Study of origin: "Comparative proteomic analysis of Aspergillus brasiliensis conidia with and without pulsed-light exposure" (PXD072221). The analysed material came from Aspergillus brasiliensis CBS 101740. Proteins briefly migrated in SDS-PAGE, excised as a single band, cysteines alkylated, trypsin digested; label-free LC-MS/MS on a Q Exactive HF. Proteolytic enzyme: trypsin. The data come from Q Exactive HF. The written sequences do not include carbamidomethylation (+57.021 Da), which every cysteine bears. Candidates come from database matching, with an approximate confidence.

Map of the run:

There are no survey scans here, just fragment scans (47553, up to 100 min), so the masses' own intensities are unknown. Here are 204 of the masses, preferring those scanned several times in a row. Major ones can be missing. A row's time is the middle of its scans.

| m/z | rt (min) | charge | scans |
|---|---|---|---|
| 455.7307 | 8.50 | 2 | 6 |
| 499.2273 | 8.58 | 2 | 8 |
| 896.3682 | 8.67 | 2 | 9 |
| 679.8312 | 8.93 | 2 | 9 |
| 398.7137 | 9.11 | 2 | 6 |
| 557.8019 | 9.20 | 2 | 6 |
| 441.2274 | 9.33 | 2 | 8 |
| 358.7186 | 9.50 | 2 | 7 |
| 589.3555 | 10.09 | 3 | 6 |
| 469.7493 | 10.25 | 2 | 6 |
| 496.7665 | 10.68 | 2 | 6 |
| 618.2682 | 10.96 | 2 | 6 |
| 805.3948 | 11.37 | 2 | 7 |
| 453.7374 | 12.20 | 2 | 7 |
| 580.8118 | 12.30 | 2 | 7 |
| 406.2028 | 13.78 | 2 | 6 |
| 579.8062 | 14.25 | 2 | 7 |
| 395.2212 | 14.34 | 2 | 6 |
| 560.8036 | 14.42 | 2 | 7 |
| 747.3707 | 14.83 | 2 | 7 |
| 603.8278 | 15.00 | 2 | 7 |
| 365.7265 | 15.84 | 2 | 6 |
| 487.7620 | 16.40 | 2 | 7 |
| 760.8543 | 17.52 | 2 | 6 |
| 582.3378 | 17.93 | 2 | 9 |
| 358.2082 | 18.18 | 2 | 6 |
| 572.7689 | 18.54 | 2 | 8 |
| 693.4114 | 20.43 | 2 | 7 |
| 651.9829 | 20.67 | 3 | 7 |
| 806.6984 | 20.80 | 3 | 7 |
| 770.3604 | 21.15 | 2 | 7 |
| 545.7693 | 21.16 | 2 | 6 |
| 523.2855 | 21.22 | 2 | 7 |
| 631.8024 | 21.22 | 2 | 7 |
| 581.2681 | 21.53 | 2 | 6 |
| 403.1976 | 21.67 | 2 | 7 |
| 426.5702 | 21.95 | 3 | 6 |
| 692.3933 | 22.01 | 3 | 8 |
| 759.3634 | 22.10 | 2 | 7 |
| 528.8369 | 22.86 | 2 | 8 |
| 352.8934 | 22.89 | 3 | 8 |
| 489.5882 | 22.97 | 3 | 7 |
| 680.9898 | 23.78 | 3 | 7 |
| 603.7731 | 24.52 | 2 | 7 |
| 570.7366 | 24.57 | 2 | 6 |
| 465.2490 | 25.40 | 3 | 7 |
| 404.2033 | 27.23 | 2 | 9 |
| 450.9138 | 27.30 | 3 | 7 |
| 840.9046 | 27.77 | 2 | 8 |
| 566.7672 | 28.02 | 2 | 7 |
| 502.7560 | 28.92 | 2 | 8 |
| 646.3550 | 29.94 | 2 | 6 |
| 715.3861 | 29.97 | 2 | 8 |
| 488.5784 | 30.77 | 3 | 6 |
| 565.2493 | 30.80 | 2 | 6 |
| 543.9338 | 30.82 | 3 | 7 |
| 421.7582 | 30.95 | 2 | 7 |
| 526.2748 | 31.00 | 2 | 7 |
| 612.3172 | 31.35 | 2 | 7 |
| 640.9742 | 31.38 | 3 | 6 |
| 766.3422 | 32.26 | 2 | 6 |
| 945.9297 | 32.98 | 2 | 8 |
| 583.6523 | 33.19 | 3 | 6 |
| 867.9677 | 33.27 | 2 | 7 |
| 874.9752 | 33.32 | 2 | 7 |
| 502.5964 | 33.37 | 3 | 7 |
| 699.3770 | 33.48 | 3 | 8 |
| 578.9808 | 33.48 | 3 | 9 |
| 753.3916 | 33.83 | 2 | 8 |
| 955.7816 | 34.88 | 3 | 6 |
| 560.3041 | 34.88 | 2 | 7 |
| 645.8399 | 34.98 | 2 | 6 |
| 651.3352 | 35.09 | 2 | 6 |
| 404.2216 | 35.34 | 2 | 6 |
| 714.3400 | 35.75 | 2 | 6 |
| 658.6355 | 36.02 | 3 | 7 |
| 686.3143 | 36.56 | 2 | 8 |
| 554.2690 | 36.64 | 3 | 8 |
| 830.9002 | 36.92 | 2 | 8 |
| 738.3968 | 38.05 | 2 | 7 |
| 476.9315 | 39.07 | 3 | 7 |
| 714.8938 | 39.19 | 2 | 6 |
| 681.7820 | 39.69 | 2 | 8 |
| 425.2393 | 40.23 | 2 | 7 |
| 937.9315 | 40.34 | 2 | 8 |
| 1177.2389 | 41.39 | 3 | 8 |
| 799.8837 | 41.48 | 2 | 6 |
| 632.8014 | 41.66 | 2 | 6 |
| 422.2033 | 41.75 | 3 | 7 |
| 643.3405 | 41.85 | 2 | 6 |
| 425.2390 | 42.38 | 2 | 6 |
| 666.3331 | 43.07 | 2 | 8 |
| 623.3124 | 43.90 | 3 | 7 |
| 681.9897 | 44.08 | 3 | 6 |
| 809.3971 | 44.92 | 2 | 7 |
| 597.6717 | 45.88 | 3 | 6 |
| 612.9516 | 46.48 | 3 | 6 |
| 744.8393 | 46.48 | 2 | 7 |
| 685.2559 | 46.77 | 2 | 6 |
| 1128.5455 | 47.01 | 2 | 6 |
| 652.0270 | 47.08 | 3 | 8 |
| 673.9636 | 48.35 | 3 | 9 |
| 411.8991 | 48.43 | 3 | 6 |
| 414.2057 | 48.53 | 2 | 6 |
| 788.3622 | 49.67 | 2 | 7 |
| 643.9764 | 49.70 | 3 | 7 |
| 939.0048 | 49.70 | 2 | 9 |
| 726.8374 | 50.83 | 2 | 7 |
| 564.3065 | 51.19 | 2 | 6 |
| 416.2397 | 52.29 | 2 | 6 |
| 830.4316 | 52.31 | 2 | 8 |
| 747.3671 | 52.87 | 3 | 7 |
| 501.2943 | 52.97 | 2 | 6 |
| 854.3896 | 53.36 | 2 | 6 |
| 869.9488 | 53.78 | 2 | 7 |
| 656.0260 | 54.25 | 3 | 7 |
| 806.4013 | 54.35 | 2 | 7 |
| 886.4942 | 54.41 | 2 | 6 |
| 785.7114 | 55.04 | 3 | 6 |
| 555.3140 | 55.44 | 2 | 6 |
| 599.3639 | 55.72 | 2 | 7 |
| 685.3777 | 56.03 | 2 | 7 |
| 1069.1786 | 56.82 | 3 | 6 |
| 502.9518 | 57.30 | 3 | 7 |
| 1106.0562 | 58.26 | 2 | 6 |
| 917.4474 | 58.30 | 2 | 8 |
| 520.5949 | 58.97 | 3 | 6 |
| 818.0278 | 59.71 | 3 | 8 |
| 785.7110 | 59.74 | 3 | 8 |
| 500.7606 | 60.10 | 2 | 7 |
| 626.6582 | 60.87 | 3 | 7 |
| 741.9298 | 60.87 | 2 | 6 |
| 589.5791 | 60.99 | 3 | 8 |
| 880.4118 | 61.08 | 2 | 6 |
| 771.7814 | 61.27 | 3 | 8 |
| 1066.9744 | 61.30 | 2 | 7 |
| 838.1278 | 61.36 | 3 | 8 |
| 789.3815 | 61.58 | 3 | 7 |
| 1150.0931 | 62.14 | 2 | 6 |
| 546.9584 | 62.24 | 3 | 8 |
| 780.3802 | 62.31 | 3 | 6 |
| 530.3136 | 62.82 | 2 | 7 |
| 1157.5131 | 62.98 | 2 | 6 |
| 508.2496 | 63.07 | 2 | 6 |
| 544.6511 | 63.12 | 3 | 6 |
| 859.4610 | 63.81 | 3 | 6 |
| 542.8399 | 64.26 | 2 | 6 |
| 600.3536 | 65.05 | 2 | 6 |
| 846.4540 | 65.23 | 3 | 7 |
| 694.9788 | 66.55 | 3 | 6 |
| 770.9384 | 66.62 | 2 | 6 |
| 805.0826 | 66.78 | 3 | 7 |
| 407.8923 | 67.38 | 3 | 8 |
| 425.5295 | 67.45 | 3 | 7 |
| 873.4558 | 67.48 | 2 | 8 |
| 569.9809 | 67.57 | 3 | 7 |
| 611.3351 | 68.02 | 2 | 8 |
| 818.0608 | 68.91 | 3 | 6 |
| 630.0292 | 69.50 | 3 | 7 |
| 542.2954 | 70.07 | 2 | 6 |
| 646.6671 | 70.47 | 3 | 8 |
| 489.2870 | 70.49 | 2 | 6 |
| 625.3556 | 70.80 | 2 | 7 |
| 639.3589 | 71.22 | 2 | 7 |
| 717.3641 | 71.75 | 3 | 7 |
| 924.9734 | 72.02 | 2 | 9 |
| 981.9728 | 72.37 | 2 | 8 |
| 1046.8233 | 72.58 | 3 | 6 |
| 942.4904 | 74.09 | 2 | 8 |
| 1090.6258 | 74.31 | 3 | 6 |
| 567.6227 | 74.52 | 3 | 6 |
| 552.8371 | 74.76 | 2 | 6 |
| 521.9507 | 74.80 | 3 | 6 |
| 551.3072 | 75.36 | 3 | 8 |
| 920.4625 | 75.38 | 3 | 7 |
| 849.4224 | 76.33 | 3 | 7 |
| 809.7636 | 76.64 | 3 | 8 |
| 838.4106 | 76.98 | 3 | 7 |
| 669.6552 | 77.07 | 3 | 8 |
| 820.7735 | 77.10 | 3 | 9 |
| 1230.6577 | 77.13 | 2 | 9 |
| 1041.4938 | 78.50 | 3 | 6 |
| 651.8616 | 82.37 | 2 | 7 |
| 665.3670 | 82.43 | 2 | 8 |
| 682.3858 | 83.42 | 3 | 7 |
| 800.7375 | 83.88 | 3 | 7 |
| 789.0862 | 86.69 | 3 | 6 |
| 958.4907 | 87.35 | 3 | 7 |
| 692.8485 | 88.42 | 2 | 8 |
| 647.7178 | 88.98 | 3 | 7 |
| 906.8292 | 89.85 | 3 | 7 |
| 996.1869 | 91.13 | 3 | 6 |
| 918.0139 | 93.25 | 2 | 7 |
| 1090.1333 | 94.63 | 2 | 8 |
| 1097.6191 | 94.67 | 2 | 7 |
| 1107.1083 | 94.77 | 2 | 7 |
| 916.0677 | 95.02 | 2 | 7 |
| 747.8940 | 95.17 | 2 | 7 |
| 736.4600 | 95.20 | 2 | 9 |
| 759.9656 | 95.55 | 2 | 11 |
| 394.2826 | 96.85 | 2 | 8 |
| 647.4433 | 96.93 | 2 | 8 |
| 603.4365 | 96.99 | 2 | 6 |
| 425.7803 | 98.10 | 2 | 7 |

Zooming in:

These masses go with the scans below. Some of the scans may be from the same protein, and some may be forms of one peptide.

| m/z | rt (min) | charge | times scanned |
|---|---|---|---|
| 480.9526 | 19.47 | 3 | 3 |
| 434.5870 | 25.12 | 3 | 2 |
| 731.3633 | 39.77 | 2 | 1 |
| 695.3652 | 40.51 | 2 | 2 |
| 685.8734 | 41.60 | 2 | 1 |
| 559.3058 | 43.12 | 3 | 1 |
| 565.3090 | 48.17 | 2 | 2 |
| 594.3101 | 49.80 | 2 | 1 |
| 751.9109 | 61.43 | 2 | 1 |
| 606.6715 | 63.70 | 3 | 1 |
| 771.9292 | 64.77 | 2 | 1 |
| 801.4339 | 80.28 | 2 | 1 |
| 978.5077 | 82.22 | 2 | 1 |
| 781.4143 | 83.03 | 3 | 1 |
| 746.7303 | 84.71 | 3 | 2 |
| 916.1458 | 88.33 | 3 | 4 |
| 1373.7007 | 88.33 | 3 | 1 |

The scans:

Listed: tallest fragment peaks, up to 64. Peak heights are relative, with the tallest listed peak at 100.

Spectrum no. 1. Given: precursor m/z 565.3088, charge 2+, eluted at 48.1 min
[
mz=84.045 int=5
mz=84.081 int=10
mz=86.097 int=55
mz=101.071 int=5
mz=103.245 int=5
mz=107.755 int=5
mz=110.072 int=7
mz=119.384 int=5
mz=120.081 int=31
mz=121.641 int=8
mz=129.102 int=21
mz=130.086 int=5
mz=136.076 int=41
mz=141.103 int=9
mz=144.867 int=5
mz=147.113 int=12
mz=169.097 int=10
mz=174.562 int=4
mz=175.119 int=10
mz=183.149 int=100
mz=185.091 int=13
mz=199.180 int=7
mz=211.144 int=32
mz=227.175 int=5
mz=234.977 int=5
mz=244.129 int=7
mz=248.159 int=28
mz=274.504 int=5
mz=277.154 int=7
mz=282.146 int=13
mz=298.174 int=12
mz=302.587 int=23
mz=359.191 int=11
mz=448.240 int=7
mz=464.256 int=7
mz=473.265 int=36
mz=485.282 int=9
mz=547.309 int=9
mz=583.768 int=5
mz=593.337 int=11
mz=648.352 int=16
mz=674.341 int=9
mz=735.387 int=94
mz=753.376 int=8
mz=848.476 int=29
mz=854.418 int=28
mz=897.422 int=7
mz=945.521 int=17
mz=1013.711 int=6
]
Best hit: [+42.0106]-AAPISTVAETK
Confidence in the match: 0.99
Runners-up: -
What each peak is: 84.05 -> imm. E-H2O | 84.08 -> imm. K-NH3 | 86.10 -> imm. L/I | 129.10 -> y1-H2O+ | 130.09 -> y1-NH3+ | 141.10 -> int. AP-CO | 147.11 -> y1+ | 169.10 -> int. AP | 183.15 -> int. PI-CO | 185.09 -> b2+ | 211.14 -> int. PI | 248.16 -> y2+ | 282.15 -> b3+ | 298.17 -> int. PIS | 359.19 -> y3-H2O+ | 448.24 -> y4+ | 464.26 -> b5-H2O+ | 473.27 -> y9++ | 547.31 -> y5+ | 648.35 -> y6+ | 735.39 -> y7+ | 848.48 -> y8+ | 945.52 -> y9+

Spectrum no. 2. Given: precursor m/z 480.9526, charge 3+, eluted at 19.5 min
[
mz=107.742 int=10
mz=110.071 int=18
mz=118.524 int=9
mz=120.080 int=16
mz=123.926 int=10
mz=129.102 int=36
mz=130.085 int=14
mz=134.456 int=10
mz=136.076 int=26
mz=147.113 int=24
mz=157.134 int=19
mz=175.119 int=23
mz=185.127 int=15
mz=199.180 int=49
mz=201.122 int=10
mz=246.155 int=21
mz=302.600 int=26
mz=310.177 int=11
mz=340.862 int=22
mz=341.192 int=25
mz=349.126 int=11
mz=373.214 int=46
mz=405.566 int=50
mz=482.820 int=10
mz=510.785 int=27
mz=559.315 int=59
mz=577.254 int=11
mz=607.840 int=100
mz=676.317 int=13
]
Best hit: LIPPHARPALEAR
Confidence in the match: 0.90
Runners-up: -
What each peak is: 110.07 -> imm. H | 157.13 -> int. AL-CO | 175.12 -> y1+ | 185.13 -> int. AL | 199.18 -> a2+ | 246.16 -> y2+ | 510.79 -> y9++ | 559.32 -> y5+ | 607.84 -> y11++

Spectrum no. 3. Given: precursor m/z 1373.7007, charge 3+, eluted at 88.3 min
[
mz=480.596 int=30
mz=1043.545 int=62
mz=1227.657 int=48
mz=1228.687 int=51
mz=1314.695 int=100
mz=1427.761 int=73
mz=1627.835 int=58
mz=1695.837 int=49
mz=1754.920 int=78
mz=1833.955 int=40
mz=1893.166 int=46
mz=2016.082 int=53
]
Best hit: QSLEASLAETEGRYCVQLSQIQAQISALEEQLQQIR via the M+1 peak
Confidence in the match: 0.35
Runners-up: QSLEASLAETEGRYCVQ[+0.9840]LSQIQAQISALEEQLQQIR (prob. 0.10); QSLEASLAETEGRYCVQLSQ[+0.9840]IQAQISALEEQLQQIR (prob. 0.05); QSLEASLAETEGRYCVQLSQIQAQ[+0.9840]ISALEEQLQQIR (prob. 0.05); anything else (prob. 0.45)
A deamidated peptide is hard to tell from a heavier isotope of the unmodified one.
What each peak is for the leading candidate: 1043.55 -> y8+ | 1227.66 -> y10+ | 1314.70 -> y11+ | 1427.76 -> y12+ | 1754.92 -> y15+

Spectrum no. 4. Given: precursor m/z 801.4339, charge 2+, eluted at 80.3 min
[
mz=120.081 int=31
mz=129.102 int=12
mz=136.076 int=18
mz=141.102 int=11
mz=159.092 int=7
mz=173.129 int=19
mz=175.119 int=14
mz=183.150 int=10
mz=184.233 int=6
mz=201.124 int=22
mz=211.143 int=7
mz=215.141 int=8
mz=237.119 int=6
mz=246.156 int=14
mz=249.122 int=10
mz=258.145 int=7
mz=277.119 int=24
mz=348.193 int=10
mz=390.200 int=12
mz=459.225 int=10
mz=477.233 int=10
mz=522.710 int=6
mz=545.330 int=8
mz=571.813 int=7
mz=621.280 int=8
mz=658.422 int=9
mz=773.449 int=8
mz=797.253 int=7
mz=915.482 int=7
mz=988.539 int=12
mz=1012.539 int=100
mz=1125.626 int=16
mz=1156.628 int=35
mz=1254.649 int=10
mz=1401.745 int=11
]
Best hit: SIFELPIQEAVEAR
Confidence in the match: 0.99
Runners-up: -
What each peak is: 120.08 -> imm. F | 173.13 -> a2+ | 175.12 -> y1+ | 183.15 -> int. LP-CO | 201.12 -> b2+ | 211.14 -> int. LP | 246.16 -> y2+ | 249.12 -> int. FE-CO | 277.12 -> int. FE | 348.19 -> b3+ | 390.20 -> int. IFE | 459.23 -> b4-H2O+ | 477.23 -> b4+ | 915.48 -> y8+ | 1012.54 -> y9+ | 1125.63 -> y10+ | 1254.65 -> y11+ | 1401.75 -> y12+

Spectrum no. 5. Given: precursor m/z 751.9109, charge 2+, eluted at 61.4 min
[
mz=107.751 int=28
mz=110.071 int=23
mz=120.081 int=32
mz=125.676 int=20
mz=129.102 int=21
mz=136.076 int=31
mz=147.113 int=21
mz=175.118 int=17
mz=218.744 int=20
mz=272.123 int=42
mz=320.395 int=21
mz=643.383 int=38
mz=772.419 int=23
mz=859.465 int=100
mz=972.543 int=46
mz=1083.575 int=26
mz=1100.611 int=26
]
Best hit: STTLQISEGLGALGR
Confidence in the match: 0.90
Runners-up: -
What each peak is: 175.12 -> y1+ | 272.12 -> b3-H2O+ | 643.38 -> y7+ | 772.42 -> y8+ | 859.47 -> y9+ | 972.54 -> y10+ | 1083.58 -> y11-NH3+ | 1100.61 -> y11+

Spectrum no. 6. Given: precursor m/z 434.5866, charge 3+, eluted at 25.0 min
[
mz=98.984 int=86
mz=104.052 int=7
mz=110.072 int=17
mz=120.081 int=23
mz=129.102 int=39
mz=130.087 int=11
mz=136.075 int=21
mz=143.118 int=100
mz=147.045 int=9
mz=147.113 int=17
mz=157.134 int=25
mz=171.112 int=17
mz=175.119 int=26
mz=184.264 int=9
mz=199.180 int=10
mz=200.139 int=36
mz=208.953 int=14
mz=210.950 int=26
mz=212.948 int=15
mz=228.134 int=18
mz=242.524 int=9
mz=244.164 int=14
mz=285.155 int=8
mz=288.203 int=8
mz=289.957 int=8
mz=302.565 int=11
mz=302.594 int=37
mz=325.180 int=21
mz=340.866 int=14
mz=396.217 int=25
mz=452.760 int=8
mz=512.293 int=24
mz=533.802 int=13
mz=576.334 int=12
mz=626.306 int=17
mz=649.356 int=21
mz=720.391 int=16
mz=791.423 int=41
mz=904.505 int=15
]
Best hit: GLNLIAAHSHIR
Confidence in the match: 0.99
Runners-up: -
What each peak is: 110.07 -> imm. H | 143.12 -> a2+ | 171.11 -> b2+ | 175.12 -> y1+ | 200.14 -> int. LN-CO | 228.13 -> int. LN | 285.16 -> b3+ | 288.20 -> y2+ | 325.18 -> y5++ | 396.22 -> y7++ | 452.76 -> y8++ | 512.29 -> y4+ | 649.36 -> y5+ | 720.39 -> y6+ | 791.42 -> y7+ | 904.51 -> y8+

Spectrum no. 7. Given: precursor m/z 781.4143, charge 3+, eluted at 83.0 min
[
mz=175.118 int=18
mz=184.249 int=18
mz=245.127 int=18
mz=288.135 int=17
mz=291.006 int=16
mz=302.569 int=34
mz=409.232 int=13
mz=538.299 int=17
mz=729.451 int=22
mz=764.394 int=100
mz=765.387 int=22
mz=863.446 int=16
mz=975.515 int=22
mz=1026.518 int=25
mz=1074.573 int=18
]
Best hit: KDEVYLNLVLEYVPETVYR
Confidence in the match: 0.90
Runners-up: -
What each peak is: 175.12 -> y1+ | 538.30 -> y4+ | 764.39 -> y6+ | 863.45 -> y7+ | 975.52 -> b8+ | 1026.52 -> y8+ | 1074.57 -> b9+

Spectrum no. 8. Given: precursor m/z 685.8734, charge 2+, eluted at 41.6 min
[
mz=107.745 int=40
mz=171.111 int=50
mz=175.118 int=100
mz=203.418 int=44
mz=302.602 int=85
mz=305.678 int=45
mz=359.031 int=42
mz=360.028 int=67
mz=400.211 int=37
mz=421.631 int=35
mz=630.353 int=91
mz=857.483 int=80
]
Best hit: LGANSANILVQDR
Confidence in the match: 0.90
Runners-up: -
What each peak is: 171.11 -> b2+ | 175.12 -> y1+ | 630.35 -> y5+ | 857.48 -> y7+

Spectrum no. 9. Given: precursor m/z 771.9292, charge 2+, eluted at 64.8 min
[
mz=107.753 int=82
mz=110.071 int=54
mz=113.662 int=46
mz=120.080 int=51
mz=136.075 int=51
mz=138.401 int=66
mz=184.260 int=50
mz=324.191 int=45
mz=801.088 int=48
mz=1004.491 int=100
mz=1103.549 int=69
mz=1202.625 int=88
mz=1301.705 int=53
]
Best hit: QLVVVNELSTDIGR
Confidence in the match: 0.90
Runners-up: -
What each peak is: 324.19 -> b3-NH3+ | 1004.49 -> y9+ | 1103.55 -> y10+ | 1202.63 -> y11+ | 1301.71 -> y12+

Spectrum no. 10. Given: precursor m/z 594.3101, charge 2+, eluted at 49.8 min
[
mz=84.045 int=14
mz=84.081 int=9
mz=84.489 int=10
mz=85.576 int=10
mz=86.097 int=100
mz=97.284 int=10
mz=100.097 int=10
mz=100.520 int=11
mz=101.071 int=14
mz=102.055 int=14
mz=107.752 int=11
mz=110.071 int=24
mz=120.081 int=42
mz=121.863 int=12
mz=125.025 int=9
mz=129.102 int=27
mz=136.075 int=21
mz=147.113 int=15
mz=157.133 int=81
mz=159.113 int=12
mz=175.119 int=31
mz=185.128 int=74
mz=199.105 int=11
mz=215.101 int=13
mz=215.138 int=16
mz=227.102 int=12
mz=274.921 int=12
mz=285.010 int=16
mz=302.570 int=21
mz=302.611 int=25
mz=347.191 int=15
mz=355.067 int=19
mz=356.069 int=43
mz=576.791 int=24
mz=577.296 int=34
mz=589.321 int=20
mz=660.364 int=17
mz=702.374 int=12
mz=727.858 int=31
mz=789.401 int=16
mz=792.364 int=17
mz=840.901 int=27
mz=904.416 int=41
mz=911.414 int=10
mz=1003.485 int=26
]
Best hit: ALVDEALEEAK
Confidence in the match: 0.99
Runners-up: -
What each peak is: 84.05 -> imm. E-H2O | 84.08 -> imm. K-NH3 | 86.10 -> imm. L/I | 102.06 -> imm. E | 129.10 -> y1-H2O+ | 147.11 -> y1+ | 157.13 -> a2+ | 185.13 -> b2+ | 347.19 -> y3+ | 589.32 -> y5+ | 660.36 -> y6+ | 789.40 -> y7+ | 904.42 -> y8+ | 1003.49 -> y9+

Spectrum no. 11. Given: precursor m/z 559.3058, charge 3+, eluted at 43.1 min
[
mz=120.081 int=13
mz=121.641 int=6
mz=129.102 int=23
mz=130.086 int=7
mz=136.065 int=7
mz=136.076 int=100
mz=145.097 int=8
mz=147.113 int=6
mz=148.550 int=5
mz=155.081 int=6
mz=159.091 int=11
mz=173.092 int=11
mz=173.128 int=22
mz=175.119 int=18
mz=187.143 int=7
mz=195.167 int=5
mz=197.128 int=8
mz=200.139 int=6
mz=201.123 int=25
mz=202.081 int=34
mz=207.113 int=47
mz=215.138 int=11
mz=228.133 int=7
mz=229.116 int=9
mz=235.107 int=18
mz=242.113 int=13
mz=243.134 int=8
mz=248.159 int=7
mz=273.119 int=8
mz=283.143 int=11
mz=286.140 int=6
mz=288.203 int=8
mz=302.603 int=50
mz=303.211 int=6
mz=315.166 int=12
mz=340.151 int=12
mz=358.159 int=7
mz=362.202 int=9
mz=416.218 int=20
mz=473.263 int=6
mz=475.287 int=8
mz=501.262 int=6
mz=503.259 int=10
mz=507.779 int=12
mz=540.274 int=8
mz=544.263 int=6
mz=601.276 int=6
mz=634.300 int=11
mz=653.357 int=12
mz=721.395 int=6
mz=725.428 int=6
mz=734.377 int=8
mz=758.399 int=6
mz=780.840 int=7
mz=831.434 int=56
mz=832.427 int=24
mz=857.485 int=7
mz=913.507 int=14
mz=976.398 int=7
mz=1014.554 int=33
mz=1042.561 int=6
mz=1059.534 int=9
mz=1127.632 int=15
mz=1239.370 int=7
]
Best hit: YASNIITTSHLLSQK
Confidence in the match: 0.99
Runners-up: -
What each peak is: 129.10 -> y1-H2O+ | 130.09 -> y1-NH3+ | 136.08 -> imm. Y | 147.11 -> y1+ | 173.09 -> y3-NH3++ | 207.11 -> a2+ | 235.11 -> b2+ | 273.12 -> int. ASN | 315.17 -> int. SNI | 362.20 -> y3+ | 475.29 -> y4+ | 507.78 -> y9++ | 721.40 -> y13++ | 725.43 -> y6+ | 913.51 -> y8+ | 1014.55 -> y9+ | 1127.63 -> y10+

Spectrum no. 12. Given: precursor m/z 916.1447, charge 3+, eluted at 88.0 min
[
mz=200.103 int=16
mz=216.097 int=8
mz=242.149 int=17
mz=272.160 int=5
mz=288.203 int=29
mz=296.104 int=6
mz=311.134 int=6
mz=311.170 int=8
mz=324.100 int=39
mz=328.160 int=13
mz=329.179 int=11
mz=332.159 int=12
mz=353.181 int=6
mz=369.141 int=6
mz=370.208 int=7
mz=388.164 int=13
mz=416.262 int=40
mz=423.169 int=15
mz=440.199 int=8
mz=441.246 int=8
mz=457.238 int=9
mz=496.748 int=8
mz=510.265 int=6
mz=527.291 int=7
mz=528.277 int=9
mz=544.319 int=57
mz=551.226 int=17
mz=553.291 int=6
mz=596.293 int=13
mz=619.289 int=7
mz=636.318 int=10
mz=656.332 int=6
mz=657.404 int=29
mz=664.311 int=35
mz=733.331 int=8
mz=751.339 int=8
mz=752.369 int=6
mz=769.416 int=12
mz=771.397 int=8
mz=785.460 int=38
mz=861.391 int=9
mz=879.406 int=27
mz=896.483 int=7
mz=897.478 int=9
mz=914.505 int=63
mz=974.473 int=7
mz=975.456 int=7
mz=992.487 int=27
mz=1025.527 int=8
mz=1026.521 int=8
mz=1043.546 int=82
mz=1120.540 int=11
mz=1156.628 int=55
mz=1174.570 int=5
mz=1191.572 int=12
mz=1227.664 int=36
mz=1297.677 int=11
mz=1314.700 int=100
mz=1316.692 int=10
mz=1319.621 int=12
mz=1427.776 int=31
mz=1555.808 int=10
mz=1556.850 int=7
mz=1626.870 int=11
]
Best hit: YCVQLSQIQAQISALEEQLQQIR
Confidence in the match: 0.99
Runners-up: -
What each peak is: 200.10 -> int. QA | 216.10 -> int. SQ | 242.15 -> int. QL | 272.16 -> int. ISA | 288.20 -> y2+ | 296.10 -> a2+ | 311.17 -> int. QLS-H2O | 324.10 -> b2+ | 328.16 -> int. QAQ | 329.18 -> int. QLS | 370.21 -> int. QIQ | 388.16 -> int. CVQ | 416.26 -> y3+ | 423.17 -> b3+ | 441.25 -> int. QIQA | 457.24 -> int. QLSQ | 527.29 -> y4-NH3+ | 544.32 -> y4+ | 551.23 -> b4+ | 636.32 -> a5+ | 657.40 -> y5+ | 664.31 -> b5+ | 733.33 -> b6-H2O+ | 751.34 -> b6+ | 769.42 -> y13-H2O++ | 785.46 -> y6+ | 861.39 -> b7-H2O+ | 879.41 -> b7+ | 896.48 -> y7-H2O+ | 897.48 -> y7-NH3+ | 914.51 -> y7+ | 974.47 -> b8-H2O+ | 975.46 -> b8-NH3+ | 992.49 -> b8+ | 1025.53 -> y8-H2O+ | 1026.52 -> y8-NH3+ | 1043.55 -> y8+ | 1120.54 -> b9+ | 1156.63 -> y9+ | 1191.57 -> b10+ | 1227.66 -> y10+ | 1297.68 -> y11-NH3+ | 1314.70 -> y11+ | 1427.78 -> y12+ | 1626.87 -> y14+

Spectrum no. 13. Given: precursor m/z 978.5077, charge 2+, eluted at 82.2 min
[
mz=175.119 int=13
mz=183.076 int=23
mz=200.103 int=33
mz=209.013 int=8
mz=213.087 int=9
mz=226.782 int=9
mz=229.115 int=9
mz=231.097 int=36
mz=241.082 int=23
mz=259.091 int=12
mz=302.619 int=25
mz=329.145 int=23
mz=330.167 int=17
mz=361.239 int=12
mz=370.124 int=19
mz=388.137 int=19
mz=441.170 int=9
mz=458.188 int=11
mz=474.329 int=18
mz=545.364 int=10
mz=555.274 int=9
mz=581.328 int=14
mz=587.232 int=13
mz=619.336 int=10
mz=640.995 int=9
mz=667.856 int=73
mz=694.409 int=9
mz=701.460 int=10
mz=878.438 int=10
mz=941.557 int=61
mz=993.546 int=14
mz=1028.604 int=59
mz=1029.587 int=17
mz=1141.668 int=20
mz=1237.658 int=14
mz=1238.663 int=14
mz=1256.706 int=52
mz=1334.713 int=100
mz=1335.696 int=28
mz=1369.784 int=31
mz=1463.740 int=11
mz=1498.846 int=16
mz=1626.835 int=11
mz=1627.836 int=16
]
Best hit: AQEEEIDLSPDALALLTK
Confidence in the match: 0.99
Runners-up: -
What each peak is: 183.08 -> b2-NH3+ | 200.10 -> b2+ | 213.09 -> int. PD | 231.10 -> int. EE-CO | 241.08 -> int. EE-H2O | 259.09 -> int. EE | 329.15 -> b3+ | 361.24 -> y3+ | 370.12 -> int. EEE-H2O | 388.14 -> int. EEE | 441.17 -> b4-NH3+ | 458.19 -> b4+ | 474.33 -> y4+ | 545.36 -> y5+ | 581.33 -> int. PDALAL | 587.23 -> b5+ | 941.56 -> y9+ | 1028.60 -> y10+ | 1141.67 -> y11+ | 1256.71 -> y12+ | 1369.78 -> y13+ | 1498.85 -> y14+

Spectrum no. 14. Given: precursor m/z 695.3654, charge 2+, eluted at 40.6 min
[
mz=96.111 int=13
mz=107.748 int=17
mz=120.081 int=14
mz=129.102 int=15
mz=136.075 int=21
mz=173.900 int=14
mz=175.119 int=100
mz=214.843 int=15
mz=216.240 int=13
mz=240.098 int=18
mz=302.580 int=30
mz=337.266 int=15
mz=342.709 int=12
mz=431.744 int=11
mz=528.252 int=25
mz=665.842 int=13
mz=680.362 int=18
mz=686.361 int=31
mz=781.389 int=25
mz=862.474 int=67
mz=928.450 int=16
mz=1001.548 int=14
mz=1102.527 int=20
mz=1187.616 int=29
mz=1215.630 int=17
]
Best hit: [+42.0106]-SQNRPGVFSSLR
Confidence in the match: 0.90
Runners-up: -
What each peak is: 120.08 -> imm. F | 175.12 -> y1+ | 240.10 -> b2-H2O+ | 431.74 -> y8++ | 528.25 -> b4+ | 686.36 -> precursor-H2O++ | 781.39 -> b7+ | 862.47 -> y8+ | 928.45 -> b8+ | 1001.55 -> y9-NH3+ | 1102.53 -> b10+ | 1187.62 -> a11+ | 1215.63 -> b11+

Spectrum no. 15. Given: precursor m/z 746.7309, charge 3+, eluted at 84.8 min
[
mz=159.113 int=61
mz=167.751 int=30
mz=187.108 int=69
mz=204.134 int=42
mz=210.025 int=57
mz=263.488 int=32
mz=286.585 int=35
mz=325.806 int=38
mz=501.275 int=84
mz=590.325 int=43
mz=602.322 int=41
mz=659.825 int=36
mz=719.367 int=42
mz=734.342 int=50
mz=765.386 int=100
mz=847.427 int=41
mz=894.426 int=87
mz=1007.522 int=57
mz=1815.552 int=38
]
Best hit: APHEAIDLISALLEYTPTQR
Confidence in the match: 0.90
Runners-up: -
What each peak is: 501.28 -> y4+ | 602.32 -> y5+ | 734.34 -> b7+ | 765.39 -> y6+ | 847.43 -> b8+ | 894.43 -> y7+

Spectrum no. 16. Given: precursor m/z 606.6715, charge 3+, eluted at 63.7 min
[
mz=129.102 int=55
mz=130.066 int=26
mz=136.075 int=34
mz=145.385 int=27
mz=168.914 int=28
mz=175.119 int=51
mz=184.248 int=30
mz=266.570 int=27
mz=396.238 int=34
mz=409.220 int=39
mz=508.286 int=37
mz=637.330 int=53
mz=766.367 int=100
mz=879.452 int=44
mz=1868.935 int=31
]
Best hit: GKEIVTPTIIEEVSFR
Confidence in the match: 0.90
Runners-up: -
What each peak is: 175.12 -> y1+ | 409.22 -> y3+ | 508.29 -> y4+ | 637.33 -> y5+ | 766.37 -> y6+ | 879.45 -> y7+

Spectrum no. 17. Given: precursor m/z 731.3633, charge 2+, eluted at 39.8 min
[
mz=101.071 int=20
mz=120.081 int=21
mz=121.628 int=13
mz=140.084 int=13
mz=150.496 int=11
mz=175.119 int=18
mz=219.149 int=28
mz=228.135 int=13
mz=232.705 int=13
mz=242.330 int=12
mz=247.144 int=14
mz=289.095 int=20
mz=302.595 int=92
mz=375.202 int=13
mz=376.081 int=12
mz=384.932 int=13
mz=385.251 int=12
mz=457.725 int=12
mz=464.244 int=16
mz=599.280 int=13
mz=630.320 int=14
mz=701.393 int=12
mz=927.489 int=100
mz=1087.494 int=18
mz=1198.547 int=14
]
Best hit: FVQCPEGELQVR
Confidence in the match: 0.90
Runners-up: -
What each peak is: 101.07 -> imm. Q | 120.08 -> imm. F | 175.12 -> y1+ | 219.15 -> a2+ | 228.14 -> int. VQ | 247.14 -> b2+ | 289.10 -> int. QC | 375.20 -> b3+ | 464.24 -> y8++ | 701.39 -> y6+ | 927.49 -> y8+ | 1198.55 -> y10-NH3+

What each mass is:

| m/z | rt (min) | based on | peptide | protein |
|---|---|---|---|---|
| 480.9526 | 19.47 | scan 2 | LIPPHARPALEAR | Protein kinase domain-containing protein (A0A1L9UC55) |
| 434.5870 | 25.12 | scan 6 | GLNLIAAHSHIR | RuvB-like helicase (A0A1L9UTQ0) |
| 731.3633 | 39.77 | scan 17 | FVQCPEGELQVR | RuvB-like helicase (A0A1L9UTQ0) |
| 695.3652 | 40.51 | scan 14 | [+42.0106]-SQNRPGVFSSLR | Protein kinase domain-containing protein (A0A1L9UC55) |
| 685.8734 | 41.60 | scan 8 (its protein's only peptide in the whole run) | LGANSANILVQDR | PSD2 (rests on one peptide) |
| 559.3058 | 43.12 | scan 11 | YASNIITTSHLLSQK | RuvB-like helicase (A0A1L9UTQ0) |
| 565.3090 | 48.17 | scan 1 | [+42.0106]-AAPISTVAETK | RuvB-like helicase (A0A1L9UTQ0) |
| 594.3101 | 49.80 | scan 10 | ALVDEALEEAK | MTHFR SAM-binding regulatory domain-containing protein (A0A1L9UCF4) |
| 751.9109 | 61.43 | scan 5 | STTLQISEGLGALGR | MTHFR SAM-binding regulatory domain-containing protein (A0A1L9UCF4) |
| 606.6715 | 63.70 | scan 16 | GKEIVTPTIIEEVSFR | MTHFR SAM-binding regulatory domain-containing protein (A0A1L9UCF4) |
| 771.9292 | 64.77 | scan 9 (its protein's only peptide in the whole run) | QLVVVNELSTDIGR | Uncharacterized protein (A0A1L9UWJ3) (rests on one peptide) |
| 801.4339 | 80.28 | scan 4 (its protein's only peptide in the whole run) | SIFELPIQEAVEAR | CID domain-containing protein (A0A1L9UGQ3) (rests on one peptide) |
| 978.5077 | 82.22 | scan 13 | AQEEEIDLSPDALALLTK | RuvB-like helicase (A0A1L9UTQ0) |
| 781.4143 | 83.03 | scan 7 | KDEVYLNLVLEYVPETVYR | Protein kinase domain-containing protein (A0A1L9UC55) |
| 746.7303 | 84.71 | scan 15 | APHEAIDLISALLEYTPTQR | Protein kinase domain-containing protein (A0A1L9UC55) |
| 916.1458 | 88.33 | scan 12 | YCVQLSQIQAQISALEEQLQQIR | KRT10 of Homo sapiens (or a close relative), a contaminant |
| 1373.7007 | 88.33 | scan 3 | QSLEASLAETEGRYCVQLSQIQAQISALEEQLQQIR via the M+1 peak (only a guess) | KRT10 of Homo sapiens (or a close relative), a contaminant, if the peptide is right |

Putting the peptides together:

- Scans 1, 6, 11, 13 and 17: 5 peptides of RuvB-like helicase (ASPBRDRAFT_193598, A0A1L9UTQ0). These scans cover residues 2-12, 16-27, 222-233, 373-390 and 399-413 of its 469 residues.
- Scans 2, 7, 14 and 15: 4 peptides of Protein kinase domain-containing protein (ASPBRDRAFT_198794, A0A1L9UC55). These scans cover residues 2-13, 102-120, 287-306 and 362-374 of its 394 residues.
- Scans 5, 10 and 16: 3 peptides of MTHFR SAM-binding regulatory domain-containing protein (ASPBRDRAFT_131500, A0A1L9UCF4). These scans cover residues 91-101, 398-412 and 614-629 of its 699 residues.